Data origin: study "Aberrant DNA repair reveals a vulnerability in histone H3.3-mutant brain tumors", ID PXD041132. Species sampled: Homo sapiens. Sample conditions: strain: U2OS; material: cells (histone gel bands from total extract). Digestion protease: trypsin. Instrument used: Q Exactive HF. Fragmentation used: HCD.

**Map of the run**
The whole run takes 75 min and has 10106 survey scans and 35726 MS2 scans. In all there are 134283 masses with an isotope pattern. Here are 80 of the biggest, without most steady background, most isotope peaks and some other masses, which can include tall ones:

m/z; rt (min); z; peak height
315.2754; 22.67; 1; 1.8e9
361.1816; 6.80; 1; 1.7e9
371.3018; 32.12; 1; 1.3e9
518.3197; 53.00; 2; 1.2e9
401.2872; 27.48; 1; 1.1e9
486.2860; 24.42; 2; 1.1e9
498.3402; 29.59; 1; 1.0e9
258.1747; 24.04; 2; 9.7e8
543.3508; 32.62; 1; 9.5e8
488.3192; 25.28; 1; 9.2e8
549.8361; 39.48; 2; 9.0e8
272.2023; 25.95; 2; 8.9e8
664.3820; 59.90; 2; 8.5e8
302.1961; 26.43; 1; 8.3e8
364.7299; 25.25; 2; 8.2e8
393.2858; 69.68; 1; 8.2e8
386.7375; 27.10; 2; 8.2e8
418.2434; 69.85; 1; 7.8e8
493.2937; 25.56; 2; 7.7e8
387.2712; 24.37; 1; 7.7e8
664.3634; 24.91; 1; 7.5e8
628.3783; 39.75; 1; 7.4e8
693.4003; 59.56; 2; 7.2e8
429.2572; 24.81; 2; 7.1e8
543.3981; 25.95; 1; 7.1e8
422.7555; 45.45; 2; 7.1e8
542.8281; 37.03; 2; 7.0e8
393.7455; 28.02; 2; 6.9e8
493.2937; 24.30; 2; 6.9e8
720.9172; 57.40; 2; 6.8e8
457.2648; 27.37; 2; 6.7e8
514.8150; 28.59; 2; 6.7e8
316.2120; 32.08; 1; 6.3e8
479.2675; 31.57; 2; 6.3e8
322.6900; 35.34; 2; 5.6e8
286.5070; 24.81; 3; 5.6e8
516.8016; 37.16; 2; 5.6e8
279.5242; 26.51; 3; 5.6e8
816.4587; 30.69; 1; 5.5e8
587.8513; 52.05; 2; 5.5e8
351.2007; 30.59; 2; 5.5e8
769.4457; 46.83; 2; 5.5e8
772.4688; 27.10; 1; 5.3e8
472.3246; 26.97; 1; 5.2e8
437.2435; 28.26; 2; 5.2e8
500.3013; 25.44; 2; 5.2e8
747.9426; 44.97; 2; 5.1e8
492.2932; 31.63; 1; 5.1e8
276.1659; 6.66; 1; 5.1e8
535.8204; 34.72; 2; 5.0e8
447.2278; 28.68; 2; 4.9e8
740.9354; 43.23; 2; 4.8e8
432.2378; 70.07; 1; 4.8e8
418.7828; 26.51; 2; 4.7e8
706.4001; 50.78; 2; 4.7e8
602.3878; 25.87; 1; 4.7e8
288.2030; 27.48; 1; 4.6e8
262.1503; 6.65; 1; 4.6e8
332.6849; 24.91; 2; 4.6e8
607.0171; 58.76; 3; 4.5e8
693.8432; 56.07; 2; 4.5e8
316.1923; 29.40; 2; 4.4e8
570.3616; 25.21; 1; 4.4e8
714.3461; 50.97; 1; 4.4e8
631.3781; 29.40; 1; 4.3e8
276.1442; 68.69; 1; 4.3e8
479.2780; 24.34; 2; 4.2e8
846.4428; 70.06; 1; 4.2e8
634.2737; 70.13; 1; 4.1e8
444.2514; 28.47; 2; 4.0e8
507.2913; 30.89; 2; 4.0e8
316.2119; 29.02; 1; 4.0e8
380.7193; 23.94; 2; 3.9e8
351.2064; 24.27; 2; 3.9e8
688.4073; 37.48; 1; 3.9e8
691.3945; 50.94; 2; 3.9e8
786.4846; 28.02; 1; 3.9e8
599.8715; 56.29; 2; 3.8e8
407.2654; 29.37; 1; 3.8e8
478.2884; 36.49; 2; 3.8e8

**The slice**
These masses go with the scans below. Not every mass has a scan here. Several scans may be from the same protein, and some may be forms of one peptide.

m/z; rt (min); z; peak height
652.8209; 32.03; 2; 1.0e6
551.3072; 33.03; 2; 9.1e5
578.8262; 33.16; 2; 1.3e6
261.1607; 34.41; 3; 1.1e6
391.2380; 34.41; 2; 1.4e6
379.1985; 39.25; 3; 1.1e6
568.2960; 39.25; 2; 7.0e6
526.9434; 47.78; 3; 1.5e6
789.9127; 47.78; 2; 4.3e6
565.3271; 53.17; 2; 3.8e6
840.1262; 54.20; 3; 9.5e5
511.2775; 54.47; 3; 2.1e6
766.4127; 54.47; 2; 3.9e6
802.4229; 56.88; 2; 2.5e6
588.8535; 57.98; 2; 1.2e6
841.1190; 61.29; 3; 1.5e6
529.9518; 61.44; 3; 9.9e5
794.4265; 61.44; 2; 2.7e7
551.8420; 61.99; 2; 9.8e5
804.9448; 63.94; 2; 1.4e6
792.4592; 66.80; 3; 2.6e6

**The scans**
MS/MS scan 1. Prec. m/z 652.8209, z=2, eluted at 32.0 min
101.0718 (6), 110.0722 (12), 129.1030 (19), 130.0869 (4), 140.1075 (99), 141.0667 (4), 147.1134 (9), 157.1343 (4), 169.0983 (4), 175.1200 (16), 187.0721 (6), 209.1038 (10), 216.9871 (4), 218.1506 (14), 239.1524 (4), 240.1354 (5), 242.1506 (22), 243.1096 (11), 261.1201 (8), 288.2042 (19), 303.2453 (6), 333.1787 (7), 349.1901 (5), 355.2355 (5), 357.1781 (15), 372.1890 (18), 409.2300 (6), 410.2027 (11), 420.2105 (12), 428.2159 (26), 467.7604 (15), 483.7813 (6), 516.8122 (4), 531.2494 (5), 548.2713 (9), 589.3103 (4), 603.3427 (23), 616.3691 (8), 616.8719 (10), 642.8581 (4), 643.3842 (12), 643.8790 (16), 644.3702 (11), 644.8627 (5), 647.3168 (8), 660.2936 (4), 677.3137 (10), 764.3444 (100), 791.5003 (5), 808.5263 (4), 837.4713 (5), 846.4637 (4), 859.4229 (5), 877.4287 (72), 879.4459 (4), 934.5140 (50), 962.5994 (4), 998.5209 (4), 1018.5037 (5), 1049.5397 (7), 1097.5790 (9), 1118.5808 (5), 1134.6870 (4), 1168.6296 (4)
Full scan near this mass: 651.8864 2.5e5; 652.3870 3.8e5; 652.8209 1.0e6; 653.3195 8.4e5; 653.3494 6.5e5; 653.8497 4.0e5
Best candidate: ADGK(+56.03)ISEQSDAK (confidence 0.90)
Assigned peaks: 147.1134 [y1], 218.1506 [y2], 333.1787 [y3], 420.2105 [y4], 548.2713 [y5], 677.3137 [y6], 764.3444 [y7], 877.4287 [y8], 1118.5808 [y10], 187.0721 [b2], 428.2159 [b4], 129.1030 [y1-18], 130.0869 [y1-17], 859.4229 [y8-18], 410.2027 [b4-18], 355.2355 [int. GK(+56.03)I], 357.1781 [int. DGK(+56.03)], 101.0718 [Imm-Q]

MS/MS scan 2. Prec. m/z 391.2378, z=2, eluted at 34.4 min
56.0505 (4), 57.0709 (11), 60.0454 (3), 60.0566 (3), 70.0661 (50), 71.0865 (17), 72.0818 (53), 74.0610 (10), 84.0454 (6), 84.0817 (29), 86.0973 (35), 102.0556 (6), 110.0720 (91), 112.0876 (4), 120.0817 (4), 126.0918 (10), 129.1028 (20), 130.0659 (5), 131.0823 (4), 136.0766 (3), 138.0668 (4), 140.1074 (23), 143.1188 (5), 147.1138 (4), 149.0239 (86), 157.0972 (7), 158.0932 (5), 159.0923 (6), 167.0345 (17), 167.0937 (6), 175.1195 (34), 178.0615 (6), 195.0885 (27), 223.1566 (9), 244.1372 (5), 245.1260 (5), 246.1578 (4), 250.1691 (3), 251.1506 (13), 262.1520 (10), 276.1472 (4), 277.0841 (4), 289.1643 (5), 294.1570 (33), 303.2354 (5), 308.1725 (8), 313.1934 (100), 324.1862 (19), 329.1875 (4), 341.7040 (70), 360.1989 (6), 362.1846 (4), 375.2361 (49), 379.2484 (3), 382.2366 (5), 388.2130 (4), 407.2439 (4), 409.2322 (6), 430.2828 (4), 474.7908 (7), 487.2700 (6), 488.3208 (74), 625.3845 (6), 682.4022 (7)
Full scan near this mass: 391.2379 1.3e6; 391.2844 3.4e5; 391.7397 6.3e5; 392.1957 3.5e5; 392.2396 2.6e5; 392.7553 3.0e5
Best candidate: VGHLLSR (confidence 0.99)
Assigned peaks: 175.1195 [y1], 262.1520 [y2], 375.2361 [y3], 488.3208 [y4], 625.3845 [y5], 313.1934 [y5(2+)], 682.4022 [y6], 341.7040 [y6(2+)], 157.0972 [b2], 294.1570 [b3], 407.2439 [b4], 158.0932 [y1-17], 245.1260 [y2-17], 276.1472 [b3-18], 129.1028 [a2], 379.2484 [a4], 382.2366 [p-18(2+)], 167.0937 [int. GH-28], 195.0885 [int. GH], 223.1566 [int. HL-28], 251.1506 [int. HL], 308.1725 [int. GHL], 60.0454 [Imm-S], 72.0818 [Imm-V], 86.0973 [Imm-L/I], 110.0720 [Imm-H], 112.0876 [Imm-R-17]

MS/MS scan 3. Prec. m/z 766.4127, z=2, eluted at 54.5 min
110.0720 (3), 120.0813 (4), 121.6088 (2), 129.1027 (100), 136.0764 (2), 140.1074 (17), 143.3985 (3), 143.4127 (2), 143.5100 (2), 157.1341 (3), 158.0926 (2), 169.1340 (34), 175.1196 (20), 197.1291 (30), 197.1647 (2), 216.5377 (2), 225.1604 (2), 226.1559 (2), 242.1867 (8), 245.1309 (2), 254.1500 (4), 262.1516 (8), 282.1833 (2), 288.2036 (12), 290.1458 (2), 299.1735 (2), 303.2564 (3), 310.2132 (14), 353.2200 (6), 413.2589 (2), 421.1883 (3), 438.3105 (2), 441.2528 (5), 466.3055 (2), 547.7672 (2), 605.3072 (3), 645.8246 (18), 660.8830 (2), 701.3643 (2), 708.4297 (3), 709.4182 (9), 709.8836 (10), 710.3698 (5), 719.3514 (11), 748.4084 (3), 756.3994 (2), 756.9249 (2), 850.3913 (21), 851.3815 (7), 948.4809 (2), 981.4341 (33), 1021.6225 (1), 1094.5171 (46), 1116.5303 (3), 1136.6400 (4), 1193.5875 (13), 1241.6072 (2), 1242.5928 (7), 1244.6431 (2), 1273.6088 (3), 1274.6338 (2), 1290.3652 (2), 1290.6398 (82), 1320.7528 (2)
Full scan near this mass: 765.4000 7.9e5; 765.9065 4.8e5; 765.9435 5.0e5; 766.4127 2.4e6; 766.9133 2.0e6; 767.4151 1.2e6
Best candidate: IKPVLMMNK(+56.03)MDR (confidence 0.90)
Assigned peaks: 175.1196 [y1], 290.1458 [y2], 421.1883 [y3], 605.3072 [y4], 719.3514 [y5], 850.3913 [y6], 981.4341 [y7], 1094.5171 [y8], 547.7672 [y8(2+)], 1193.5875 [y9], 1290.6398 [y10], 645.8246 [y10(2+)], 242.1867 [b2], 438.3105 [b4], 158.0926 [y1-17], 1273.6088 [y10-17], 701.3643 [y11-17(2+)], 225.1604 [b2-17], 169.1340 [int. PV-28], 197.1291 [int. PV], 226.1559 [int. KP], 245.1309 [int. LM], 299.1735 [int. NK(+56.03)], 310.2132 [int. PVL], 441.2528 [int. PVLM]

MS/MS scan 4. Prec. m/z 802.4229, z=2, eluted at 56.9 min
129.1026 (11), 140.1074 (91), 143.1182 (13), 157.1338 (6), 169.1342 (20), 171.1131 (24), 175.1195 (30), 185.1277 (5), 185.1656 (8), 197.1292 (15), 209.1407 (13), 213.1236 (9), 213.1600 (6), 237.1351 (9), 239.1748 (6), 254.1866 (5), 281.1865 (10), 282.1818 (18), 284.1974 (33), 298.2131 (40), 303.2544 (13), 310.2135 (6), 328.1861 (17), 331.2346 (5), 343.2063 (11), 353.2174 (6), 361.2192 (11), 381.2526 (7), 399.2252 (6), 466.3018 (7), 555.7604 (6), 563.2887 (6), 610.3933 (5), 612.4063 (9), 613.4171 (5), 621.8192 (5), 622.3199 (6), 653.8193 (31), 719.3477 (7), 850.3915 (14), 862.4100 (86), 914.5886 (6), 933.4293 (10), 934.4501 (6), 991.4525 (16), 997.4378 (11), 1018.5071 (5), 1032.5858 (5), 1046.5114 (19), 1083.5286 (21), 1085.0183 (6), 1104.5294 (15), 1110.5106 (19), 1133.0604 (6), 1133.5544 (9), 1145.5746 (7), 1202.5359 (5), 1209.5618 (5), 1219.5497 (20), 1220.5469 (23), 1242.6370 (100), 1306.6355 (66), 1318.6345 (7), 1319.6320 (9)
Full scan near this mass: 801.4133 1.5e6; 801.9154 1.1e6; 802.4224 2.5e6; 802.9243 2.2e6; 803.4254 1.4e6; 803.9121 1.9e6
Against scan 3, this peptide measures about 72.02 Da heavier. Shared peaks include that scan's y1, y5 and y6.
Best candidate: IK(+56.03)PVLM(+15.99)MNK(+56.03)MDR (confidence 0.90)
Assigned peaks: 175.1195 [y1], 719.3477 [y5], 850.3915 [y6], 997.4378 [y7], 1110.5106 [y8], 555.7604 [y8(2+)], 1306.6355 [y10], 653.8193 [y10(2+)], 298.2131 [b2], 933.4293 [y7-64], 1046.5114 [y8-64], 1145.5746 [y9-64], 1242.6370 [y10-64], 621.8192 [y10-64(2+)], 281.1865 [b2-17], 310.2135 [int. PVL], 381.2526 [int. K(+56.03)PV], 622.3199 [y10-64(2+) M+1]

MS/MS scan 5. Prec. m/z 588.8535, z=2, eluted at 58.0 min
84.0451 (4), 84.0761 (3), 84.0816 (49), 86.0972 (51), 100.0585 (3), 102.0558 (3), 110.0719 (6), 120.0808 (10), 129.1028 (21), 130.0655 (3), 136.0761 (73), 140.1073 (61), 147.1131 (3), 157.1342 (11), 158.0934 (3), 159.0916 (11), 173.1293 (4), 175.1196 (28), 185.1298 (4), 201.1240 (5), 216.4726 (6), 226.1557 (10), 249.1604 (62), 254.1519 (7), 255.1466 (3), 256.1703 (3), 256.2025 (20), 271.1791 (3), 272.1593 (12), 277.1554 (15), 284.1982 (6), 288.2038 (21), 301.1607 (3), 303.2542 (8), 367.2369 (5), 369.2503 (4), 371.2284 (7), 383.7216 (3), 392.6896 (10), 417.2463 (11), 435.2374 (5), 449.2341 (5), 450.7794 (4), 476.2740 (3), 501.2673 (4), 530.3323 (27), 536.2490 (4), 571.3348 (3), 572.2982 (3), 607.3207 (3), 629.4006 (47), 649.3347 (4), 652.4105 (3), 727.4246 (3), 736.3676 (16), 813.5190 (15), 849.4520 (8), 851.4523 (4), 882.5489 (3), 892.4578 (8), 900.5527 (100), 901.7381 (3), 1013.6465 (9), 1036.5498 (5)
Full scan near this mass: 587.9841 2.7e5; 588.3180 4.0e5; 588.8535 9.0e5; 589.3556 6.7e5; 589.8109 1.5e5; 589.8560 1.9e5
Best candidate: YLSK(+56.03)VLELR (confidence 0.90)
Assigned peaks: 175.1196 [y1], 288.2038 [y2], 417.2463 [y3], 530.3323 [y4], 629.4006 [y5], 813.5190 [y6], 900.5527 [y7], 450.7794 [y7(2+)], 1013.6465 [y8], 277.1554 [b2], 158.0934 [y1-17], 271.1791 [y2-17], 882.5489 [y7-18], 249.1604 [a2], 173.1293 [int. LS-28], 201.1240 [int. LS], 254.1519 [int. SK(+56.03)-18], 256.2025 [int. K(+56.03)V-28], 272.1593 [int. SK(+56.03)], 284.1982 [int. K(+56.03)V], 371.2284 [int. SK(+56.03)V], 84.0451 [Imm-E-18], 86.0972 [Imm-L/I], 102.0558 [Imm-E], 136.0761 [Imm-Y]

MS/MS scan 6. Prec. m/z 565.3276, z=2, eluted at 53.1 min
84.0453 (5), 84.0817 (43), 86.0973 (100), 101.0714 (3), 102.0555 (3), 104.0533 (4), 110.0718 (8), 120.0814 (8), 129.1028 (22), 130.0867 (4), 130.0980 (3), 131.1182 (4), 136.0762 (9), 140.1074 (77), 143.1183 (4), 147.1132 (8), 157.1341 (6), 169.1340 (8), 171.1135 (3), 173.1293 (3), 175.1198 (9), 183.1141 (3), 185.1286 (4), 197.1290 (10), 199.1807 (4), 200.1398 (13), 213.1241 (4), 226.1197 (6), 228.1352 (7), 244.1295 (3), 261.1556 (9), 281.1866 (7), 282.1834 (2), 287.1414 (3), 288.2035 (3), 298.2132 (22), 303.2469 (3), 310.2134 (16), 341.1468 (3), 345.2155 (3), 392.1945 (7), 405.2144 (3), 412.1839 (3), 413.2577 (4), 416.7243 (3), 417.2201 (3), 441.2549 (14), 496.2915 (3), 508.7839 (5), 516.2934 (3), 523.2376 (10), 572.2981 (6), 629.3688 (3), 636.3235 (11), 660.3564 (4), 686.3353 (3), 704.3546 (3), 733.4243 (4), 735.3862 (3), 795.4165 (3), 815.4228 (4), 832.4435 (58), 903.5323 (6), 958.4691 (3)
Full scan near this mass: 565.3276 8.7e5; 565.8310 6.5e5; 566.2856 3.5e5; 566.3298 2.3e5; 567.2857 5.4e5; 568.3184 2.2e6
Compared with scan 4, the neutral mass is about 474.19 Da lighter. Recurring here: scan 4's b2. Shifted by that mass, divided by the ion's charge: that scan's y7 to 523.2376 (y4 here), y8 to 636.3235 (y5 here), y10 to 832.4435 (y7 here), y10(2+) to 416.7243 (y7(2+) here).
Best candidate: IK(+56.03)PVLMMNK (confidence 0.90)
Assigned peaks: 147.1132 [y1], 261.1556 [y2], 392.1945 [y3], 523.2376 [y4], 636.3235 [y5], 735.3862 [y6], 832.4435 [y7], 416.7243 [y7(2+)], 508.7839 [y8(2+)], 298.2132 [b2], 129.1028 [y1-18], 130.0867 [y1-17], 244.1295 [y2-17], 815.4228 [y7-17], 281.1866 [b2-17], 169.1340 [int. PV-28], 197.1290 [int. PV], 282.1834 [int. K(+56.03)P], 310.2134 [int. PVL], 441.2549 [int. PVLM], 572.2981 [int. PVLMM], 686.3353 [int. PVLMMN], 84.0817 [Imm-K-17], 86.0973 [Imm-L/I], 104.0533 [Imm-M]

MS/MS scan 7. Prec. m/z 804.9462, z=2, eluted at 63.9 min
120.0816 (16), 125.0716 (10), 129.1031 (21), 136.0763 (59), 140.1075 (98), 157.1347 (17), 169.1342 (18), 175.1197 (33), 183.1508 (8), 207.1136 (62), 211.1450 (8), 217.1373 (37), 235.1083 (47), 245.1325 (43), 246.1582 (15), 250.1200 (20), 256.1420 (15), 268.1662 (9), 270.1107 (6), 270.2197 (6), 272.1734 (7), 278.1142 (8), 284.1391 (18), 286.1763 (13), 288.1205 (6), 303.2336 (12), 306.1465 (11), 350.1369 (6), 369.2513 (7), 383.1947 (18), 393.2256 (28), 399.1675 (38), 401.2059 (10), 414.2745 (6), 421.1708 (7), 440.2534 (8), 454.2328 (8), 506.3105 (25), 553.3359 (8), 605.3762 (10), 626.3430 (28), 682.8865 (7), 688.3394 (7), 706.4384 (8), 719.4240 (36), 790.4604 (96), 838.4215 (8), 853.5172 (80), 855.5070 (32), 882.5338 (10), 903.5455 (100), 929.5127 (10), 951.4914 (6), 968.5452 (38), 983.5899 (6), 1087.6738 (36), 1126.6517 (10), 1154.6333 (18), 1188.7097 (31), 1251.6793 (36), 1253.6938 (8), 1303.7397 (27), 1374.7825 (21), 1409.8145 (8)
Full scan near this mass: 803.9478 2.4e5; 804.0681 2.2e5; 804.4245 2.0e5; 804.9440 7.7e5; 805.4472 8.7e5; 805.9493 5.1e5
Best candidate: AYADTK(+56.03)LANVLFAR (confidence 0.90)
Assigned peaks: 175.1197 [y1], 246.1582 [y2], 393.2256 [y3], 506.3105 [y4], 605.3762 [y5], 719.4240 [y6], 790.4604 [y7], 903.5455 [y8], 1087.6738 [y9], 1188.7097 [y10], 1303.7397 [y11], 1374.7825 [y12], 235.1083 [b2], 306.1465 [b3], 421.1708 [b4], 688.3394 [b6-18], 207.1136 [a2], 268.1662 [int. TK(+56.03)-18], 270.1107 [int. ADT-18], 286.1763 [int. TK(+56.03)], 288.1205 [int. ADT], 350.1369 [int. YAD], 369.2513 [int. K(+56.03)LA], 383.1947 [int. DTK(+56.03)-18], 401.2059 [int. DTK(+56.03)], 120.0816 [Imm-F], 136.0763 [Imm-Y]

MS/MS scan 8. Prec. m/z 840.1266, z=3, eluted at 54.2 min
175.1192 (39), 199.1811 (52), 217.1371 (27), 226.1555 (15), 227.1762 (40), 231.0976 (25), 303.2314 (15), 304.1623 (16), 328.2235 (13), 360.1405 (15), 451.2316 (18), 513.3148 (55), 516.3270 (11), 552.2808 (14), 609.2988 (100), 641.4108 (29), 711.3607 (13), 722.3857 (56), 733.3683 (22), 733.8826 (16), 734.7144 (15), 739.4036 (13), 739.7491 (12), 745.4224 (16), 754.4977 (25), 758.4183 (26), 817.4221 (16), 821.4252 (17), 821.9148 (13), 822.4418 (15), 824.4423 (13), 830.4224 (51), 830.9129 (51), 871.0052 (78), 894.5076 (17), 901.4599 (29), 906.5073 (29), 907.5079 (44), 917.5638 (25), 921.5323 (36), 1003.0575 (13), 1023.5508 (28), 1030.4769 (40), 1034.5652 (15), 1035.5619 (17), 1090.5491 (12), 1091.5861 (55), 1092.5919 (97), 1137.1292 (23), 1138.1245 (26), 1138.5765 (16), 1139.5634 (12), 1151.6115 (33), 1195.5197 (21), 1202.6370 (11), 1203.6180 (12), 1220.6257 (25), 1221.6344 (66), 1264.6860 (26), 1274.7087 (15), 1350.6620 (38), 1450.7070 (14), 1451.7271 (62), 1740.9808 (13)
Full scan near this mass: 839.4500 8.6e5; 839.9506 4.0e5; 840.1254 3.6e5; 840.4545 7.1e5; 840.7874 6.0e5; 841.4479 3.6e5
Best candidate: IMGPNYTPGK(+56.03)KEDLYLKPIQR with an M+1 precursor (confidence 0.50) or IMGPNYTPGKK(+56.03)EDLYLKPIQR with an M+1 precursor (confidence 0.25) or other (confidence 0.25)
Assigned peaks (first sequence): 175.1192 [y1], 513.3148 [y4], 641.4108 [y5], 754.4977 [y6], 917.5638 [y7], 1274.7087 [y10], 1740.9808 [y14], 871.0052 [y14(2+)], 921.5323 [y15(2+)], 1003.0575 [y16(2+)], 739.4036 [y18(3+)], 1137.1292 [y19(2+)], 758.4183 [y19(3+)], 1202.6370 [y20(2+)], 217.1371 [a2]

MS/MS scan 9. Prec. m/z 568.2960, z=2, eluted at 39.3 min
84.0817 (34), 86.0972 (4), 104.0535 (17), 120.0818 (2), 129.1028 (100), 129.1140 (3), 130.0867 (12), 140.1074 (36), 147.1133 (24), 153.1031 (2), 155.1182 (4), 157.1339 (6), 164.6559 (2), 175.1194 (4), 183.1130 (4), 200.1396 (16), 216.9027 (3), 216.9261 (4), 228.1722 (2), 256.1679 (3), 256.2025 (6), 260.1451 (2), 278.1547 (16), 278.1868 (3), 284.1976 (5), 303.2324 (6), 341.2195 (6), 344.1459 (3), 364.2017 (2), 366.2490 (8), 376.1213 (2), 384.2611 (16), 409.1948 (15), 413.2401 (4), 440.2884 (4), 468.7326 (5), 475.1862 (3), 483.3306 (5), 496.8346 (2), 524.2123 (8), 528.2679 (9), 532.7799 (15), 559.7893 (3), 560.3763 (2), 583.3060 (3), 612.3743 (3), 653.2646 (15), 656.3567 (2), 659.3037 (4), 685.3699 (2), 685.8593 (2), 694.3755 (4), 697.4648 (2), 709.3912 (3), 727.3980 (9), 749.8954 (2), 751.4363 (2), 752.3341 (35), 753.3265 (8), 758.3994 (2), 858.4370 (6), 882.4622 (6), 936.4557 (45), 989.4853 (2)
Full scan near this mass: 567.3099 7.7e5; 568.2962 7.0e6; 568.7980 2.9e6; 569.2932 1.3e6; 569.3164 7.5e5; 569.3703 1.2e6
Best candidate: AKK(+56.03)VEDMMK (confidence 0.90)
Assigned peaks: 147.1133 [y1], 278.1547 [y2], 409.1948 [y3], 653.2646 [y5], 752.3341 [y6], 936.4557 [y7], 468.7326 [y7(2+)], 532.7799 [y8(2+)], 200.1396 [b2], 384.2611 [b3], 483.3306 [b4], 612.3743 [b5], 727.3980 [b6], 364.2017 [b6(2+)], 858.4370 [b7], 989.4853 [b8], 129.1028 [y1-18], 130.0867 [y1-17], 260.1451 [y2-18], 183.1130 [b2-17], 366.2490 [b3-18], 709.3912 [b6-18], 559.7893 [p-17(2+)], 256.2025 [int. K(+56.03)V-28], 284.1976 [int. K(+56.03)V], 344.1459 [int. VED], 376.1213 [int. EDM], 413.2401 [int. K(+56.03)VE], 475.1862 [int. VEDM], 528.2679 [int. K(+56.03)VED], 84.0817 [Imm-K-17], 104.0535 [Imm-M]

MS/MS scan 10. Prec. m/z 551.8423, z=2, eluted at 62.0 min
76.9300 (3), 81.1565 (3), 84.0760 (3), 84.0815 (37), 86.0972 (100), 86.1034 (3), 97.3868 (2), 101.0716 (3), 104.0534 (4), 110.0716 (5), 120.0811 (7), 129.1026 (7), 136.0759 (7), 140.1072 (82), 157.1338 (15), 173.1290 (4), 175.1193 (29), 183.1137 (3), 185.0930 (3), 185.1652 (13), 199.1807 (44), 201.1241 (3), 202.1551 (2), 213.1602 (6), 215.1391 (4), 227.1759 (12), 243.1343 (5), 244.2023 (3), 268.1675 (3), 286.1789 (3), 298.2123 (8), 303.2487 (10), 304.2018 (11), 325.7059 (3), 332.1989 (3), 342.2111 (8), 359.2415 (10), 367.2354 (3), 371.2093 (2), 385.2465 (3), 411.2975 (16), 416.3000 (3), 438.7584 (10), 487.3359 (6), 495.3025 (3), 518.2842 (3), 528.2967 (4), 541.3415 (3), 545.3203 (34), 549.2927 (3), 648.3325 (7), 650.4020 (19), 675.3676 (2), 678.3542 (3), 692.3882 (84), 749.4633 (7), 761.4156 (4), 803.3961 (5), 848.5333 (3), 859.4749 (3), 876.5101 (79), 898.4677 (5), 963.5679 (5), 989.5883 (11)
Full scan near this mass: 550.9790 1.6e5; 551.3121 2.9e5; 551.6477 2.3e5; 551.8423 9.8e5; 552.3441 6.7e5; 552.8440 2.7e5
Best candidate: LLK(+56.03)FWK(+56.03)R (confidence 0.90)
Assigned peaks: 175.1193 [y1], 359.2415 [y2], 545.3203 [y3], 692.3882 [y4], 876.5101 [y5], 438.7584 [y5(2+)], 989.5883 [y6], 495.3025 [y6(2+)], 227.1759 [b2], 411.2975 [b3], 342.2111 [y2-17], 528.2967 [y3-17], 675.3676 [y4-17], 541.3415 [b4-17], 199.1807 [a2], 298.2123 [int. LK(+56.03)], 304.2018 [int. K(+56.03)F-28], 332.1989 [int. K(+56.03)F], 371.2093 [int. WK(+56.03)], 86.0972 [Imm-L/I], 120.0811 [Imm-F]

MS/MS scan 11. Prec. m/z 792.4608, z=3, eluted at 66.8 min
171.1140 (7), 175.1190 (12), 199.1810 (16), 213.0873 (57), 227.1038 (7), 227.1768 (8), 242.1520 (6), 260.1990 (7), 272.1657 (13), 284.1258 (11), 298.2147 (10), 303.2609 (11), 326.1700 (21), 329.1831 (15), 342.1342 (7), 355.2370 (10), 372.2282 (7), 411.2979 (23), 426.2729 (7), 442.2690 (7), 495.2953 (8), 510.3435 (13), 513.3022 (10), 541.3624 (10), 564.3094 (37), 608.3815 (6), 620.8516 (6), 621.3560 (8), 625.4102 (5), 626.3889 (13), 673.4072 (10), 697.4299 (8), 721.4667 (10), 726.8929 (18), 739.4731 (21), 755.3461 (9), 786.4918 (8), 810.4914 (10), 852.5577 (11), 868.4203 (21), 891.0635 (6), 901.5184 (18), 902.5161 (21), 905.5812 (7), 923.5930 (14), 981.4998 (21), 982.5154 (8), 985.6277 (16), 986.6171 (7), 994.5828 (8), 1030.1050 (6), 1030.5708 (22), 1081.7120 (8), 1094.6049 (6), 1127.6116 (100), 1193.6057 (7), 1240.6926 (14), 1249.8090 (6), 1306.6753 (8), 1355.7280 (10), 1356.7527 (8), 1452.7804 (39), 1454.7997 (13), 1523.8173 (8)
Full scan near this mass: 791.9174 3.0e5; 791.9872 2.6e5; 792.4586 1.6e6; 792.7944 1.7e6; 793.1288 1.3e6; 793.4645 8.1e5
Best candidate: ILK(+56.03)SK(+56.03)GLAPDLPEDLYHLIK (confidence 0.90)
Assigned peaks: 260.1990 [y2], 510.3435 [y4], 673.4072 [y5], 786.4918 [y6], 901.5184 [y7], 1030.5708 [y8], 1127.6116 [y9], 564.3094 [y9(2+)], 1240.6926 [y10], 620.8516 [y10(2+)], 1355.7280 [y11], 1452.7804 [y12], 726.8929 [y12(2+)], 1523.8173 [y13], 227.1768 [b2], 411.2979 [b3], 739.4731 [b6], 852.5577 [b7], 923.5930 [b8], 721.4667 [b6-18], 905.5812 [b8-18], 199.1810 [a2], 171.1140 [int. GL], 213.0873 [int. PD], 227.1038 [int. PE], 242.1520 [int. K(+56.03)G], 284.1258 [int. APD], 298.2147 [int. LK(+56.03)], 326.1700 [int. PDL], 329.1831 [int. SK(+56.03)G], 355.2370 [int. K(+56.03)GL], 426.2729 [int. K(+56.03)GLA], 442.2690 [int. SK(+56.03)GL], 513.3022 [int. K(+56.03)SK(+56.03)G], 621.3560 [y10(2+) M+1]

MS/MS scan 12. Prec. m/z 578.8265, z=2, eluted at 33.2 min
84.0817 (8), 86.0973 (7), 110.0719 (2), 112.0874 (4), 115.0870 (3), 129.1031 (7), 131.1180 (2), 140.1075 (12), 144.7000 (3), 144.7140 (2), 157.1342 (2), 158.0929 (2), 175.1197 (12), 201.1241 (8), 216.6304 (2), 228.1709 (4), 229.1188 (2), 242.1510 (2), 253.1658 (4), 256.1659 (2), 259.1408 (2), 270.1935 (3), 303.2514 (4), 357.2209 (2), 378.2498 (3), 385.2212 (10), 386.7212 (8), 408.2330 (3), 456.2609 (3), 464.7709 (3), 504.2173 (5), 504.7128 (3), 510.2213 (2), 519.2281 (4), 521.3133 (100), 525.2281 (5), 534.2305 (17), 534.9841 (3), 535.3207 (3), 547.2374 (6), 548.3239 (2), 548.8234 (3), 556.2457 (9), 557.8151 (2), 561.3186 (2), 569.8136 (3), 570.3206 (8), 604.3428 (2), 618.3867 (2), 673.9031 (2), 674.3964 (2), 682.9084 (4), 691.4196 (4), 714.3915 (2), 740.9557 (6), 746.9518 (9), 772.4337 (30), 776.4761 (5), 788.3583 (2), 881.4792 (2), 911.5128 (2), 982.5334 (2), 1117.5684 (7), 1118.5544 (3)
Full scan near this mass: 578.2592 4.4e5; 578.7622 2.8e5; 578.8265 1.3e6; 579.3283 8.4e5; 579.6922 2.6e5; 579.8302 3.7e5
Best candidate: DLRPAGSK(+56.03)TR (confidence 0.90)
Assigned peaks: 175.1197 [y1], 604.3428 [y5], 772.4337 [y7], 386.7212 [y7(2+)], 464.7709 [y8(2+)], 521.3133 [y9(2+)], 229.1188 [b2], 385.2212 [b3], 881.4792 [b8], 982.5334 [b9], 158.0929 [y1-17], 259.1408 [y2-17], 911.5128 [y8-17], 456.2609 [y8-17(2+)], 201.1241 [a2], 270.1935 [int. LR], 86.0973 [Imm-L/I], 112.0874 [Imm-R-17]

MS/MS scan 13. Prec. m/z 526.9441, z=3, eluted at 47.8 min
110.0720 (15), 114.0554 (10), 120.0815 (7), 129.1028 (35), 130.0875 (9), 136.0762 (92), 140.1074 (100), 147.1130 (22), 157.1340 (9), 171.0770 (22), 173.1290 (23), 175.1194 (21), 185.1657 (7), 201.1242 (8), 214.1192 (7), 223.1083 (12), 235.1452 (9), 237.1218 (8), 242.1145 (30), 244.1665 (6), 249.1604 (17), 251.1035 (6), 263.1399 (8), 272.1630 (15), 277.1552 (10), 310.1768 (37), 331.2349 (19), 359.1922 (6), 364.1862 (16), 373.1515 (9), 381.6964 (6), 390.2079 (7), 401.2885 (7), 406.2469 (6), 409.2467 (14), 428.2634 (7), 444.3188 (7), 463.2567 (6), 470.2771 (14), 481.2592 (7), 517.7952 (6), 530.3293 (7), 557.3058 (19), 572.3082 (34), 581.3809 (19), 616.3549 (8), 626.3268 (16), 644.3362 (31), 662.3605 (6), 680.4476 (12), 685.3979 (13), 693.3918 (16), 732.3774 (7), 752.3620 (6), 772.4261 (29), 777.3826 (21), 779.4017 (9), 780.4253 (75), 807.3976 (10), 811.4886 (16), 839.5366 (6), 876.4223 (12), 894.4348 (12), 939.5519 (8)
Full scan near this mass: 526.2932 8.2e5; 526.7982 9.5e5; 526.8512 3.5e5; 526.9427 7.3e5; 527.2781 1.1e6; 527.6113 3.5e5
Best candidate: SRK(+56.03)ESYSIYVYK (confidence 0.90)
Assigned peaks: 147.1130 [y1], 310.1768 [y2], 409.2467 [y3], 572.3082 [y4], 685.3979 [y5], 772.4261 [y6], 428.2634 [b3], 557.3058 [b4], 644.3362 [b5], 807.3976 [b6], 894.4348 [b7], 129.1028 [y1-18], 130.0875 [y1-17], 626.3268 [b5-18], 876.4223 [b7-18], 779.4017 [a6], 364.1862 [int. YSI], 463.2567 [int. SIYV], 470.2771 [int. RK(+56.03)E], 136.0762 [Imm-Y]

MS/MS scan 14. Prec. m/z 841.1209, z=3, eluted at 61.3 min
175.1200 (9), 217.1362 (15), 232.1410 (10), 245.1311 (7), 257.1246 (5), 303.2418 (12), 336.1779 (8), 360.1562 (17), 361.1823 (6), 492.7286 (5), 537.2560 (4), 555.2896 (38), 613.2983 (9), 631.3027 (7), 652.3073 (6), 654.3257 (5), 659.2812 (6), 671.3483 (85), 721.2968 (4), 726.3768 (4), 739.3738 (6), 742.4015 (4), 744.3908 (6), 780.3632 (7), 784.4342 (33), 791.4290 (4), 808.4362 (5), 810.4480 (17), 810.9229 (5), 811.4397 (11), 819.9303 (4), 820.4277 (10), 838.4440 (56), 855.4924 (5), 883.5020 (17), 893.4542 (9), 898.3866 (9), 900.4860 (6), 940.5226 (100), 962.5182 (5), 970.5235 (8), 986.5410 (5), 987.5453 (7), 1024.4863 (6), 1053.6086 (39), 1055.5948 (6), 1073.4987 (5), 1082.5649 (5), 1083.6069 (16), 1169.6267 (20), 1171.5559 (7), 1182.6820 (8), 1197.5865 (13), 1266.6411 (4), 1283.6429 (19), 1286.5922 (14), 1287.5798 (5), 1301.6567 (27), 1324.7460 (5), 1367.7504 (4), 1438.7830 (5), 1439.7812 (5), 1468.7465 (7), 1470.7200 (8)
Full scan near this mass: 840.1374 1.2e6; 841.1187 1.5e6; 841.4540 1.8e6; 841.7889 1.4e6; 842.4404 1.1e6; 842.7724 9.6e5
Best candidate: SRPVDPSVPFDSK(+56.03)LGVIPNVEGR (confidence 0.90)
Assigned peaks: 175.1200 [y1], 232.1410 [y2], 361.1823 [y3], 671.3483 [y6], 336.1779 [y6(2+)], 784.4342 [y7], 883.5020 [y8], 940.5226 [y9], 1053.6086 [y10], 1439.7812 [y13], 555.2896 [b5], 739.3738 [b7], 838.4440 [b8], 1082.5649 [b10], 1197.5865 [b11], 1468.7465 [b13], 819.9303 [b15(2+)], 654.3257 [y6-17], 820.4277 [b8-18], 810.9229 [b15-18(2+)], 810.4480 [a8], 217.1362 [int. PF-28], 245.1311 [int. PF], 360.1562 [int. PFD], 744.3908 [int. PFDSK(+56.03)L]

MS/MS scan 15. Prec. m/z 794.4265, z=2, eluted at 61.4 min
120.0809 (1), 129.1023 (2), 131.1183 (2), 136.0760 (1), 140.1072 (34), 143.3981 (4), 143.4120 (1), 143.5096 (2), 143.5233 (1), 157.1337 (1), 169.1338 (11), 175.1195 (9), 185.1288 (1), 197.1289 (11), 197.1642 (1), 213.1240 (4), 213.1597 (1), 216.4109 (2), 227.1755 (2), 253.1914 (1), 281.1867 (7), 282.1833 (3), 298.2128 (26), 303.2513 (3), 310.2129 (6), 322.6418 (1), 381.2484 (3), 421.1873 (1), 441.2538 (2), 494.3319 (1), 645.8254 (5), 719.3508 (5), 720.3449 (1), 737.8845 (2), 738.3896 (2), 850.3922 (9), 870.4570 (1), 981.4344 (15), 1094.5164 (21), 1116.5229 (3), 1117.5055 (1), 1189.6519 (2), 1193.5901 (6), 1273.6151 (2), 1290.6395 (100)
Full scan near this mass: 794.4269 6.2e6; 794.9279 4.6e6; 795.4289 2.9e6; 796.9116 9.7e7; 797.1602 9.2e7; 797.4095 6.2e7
Compared with scan 3, this peptide measures about 56.03 Da heavier. Recurring here: scan 3's y3, y5, y6, y7, y8, y9, y10 and y10(2+). Moved by the same mass: scan 3's b2 to 298.2128, b4 to 494.3319.
Best candidate: IK(+56.03)PVLMMNK(+56.03)MDR (confidence 0.90)
Assigned peaks: 175.1195 [y1], 421.1873 [y3], 719.3508 [y5], 850.3922 [y6], 981.4344 [y7], 1094.5164 [y8], 1193.5901 [y9], 1290.6395 [y10], 645.8254 [y10(2+)], 737.8845 [y11(2+)], 298.2128 [b2], 494.3319 [b4], 1273.6151 [y10-17], 281.1867 [b2-17], 169.1338 [int. PV-28], 197.1289 [int. PV], 213.1597 [int. VL], 282.1833 [int. K(+56.03)P], 310.2129 [int. PVL], 381.2484 [int. K(+56.03)PV], 441.2538 [int. PVLM], 738.3896 [y11(2+) M+1]

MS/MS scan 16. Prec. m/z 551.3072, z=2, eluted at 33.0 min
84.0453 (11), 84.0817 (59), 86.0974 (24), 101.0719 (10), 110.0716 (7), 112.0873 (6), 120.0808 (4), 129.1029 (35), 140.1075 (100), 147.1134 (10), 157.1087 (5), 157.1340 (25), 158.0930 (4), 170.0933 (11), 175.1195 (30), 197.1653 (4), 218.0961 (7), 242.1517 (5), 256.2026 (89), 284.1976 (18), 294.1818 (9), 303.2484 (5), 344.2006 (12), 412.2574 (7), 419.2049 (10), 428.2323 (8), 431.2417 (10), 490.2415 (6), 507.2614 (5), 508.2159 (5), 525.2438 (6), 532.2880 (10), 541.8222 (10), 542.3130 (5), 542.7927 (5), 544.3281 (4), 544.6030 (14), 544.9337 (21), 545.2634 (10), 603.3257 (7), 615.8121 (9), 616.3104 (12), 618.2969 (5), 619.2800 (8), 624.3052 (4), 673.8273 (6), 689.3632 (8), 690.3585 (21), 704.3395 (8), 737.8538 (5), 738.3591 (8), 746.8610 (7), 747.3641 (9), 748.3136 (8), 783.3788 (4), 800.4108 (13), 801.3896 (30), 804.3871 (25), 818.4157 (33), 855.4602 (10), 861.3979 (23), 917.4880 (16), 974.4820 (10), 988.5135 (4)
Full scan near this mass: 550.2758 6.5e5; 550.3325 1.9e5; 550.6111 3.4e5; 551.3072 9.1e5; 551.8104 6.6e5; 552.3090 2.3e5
Best candidate: K(+56.03)VQSATHFK (confidence 0.90)
Assigned peaks: 147.1134 [y1], 294.1818 [y2], 431.2417 [y3], 532.2880 [y4], 603.3257 [y5], 690.3585 [y6], 818.4157 [y7], 917.4880 [y8], 284.1976 [b2], 412.2574 [b3], 129.1029 [y1-18], 800.4108 [y7-18], 801.3896 [y7-17], 157.1340 [a1], 256.2026 [a2], 542.7927 [p-17(2+)], 84.0453 [Imm-Q-17], 84.0817 [Imm-K-17], 101.0719 [Imm-Q], 110.0716 [Imm-H], 120.0808 [Imm-F]

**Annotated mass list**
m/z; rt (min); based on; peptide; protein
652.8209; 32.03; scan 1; ADGK(+56.03)ISEQSDAK; ATP5F1A
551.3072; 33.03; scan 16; K(+56.03)VQSATHFK; VPS4A (or a close relative)
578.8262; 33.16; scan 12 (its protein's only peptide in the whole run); DLRPAGSK(+56.03)TR; TECR (rests on one peptide)
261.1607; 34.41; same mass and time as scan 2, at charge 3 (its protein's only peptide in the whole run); VGHLLSR; GPKOW (rests on one peptide)
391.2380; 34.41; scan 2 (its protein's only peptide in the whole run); VGHLLSR; GPKOW (rests on one peptide)
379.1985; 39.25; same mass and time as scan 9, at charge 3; AKK(+56.03)VEDMMK; EEF2
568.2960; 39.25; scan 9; AKK(+56.03)VEDMMK; EEF2
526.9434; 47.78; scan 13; SRK(+56.03)ESYSIYVYK; H2BC11 (or a close relative)
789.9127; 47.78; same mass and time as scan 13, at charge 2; SRK(+56.03)ESYSIYVYK; H2BC11 (or a close relative)
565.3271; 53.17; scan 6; IK(+56.03)PVLMMNK; EEF2
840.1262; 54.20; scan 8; IMGPNYTPGK(+56.03)KEDLYLKPIQR with an M+1 precursor (only a guess); EEF2, if the peptide is right
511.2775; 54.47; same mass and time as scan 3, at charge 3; IKPVLMMNK(+56.03)MDR; EEF2
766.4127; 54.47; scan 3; IKPVLMMNK(+56.03)MDR; EEF2
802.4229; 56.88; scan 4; IK(+56.03)PVLM(+15.99)MNK(+56.03)MDR; EEF2
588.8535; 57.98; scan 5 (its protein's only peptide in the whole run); YLSK(+56.03)VLELR; C15orf40 (rests on one peptide)
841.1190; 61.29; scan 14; SRPVDPSVPFDSK(+56.03)LGVIPNVEGR; FDXR
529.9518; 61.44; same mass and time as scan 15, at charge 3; IK(+56.03)PVLMMNK(+56.03)MDR; EEF2
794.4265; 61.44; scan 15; IK(+56.03)PVLMMNK(+56.03)MDR; EEF2
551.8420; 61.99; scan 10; LLK(+56.03)FWK(+56.03)R; NAT10
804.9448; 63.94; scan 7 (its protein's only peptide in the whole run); AYADTK(+56.03)LANVLFAR; DHRS13 (rests on one peptide)
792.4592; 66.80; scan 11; ILK(+56.03)SK(+56.03)GLAPDLPEDLYHLIK; RPS13

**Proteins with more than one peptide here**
- Scans 3, 4, 6, 9 and 15: 3 peptides of Elongation factor 2 (EEF2, P13639). These scans cover residues 151-162 and 250-258 of its 858 residues. Scan 8 may belong here too.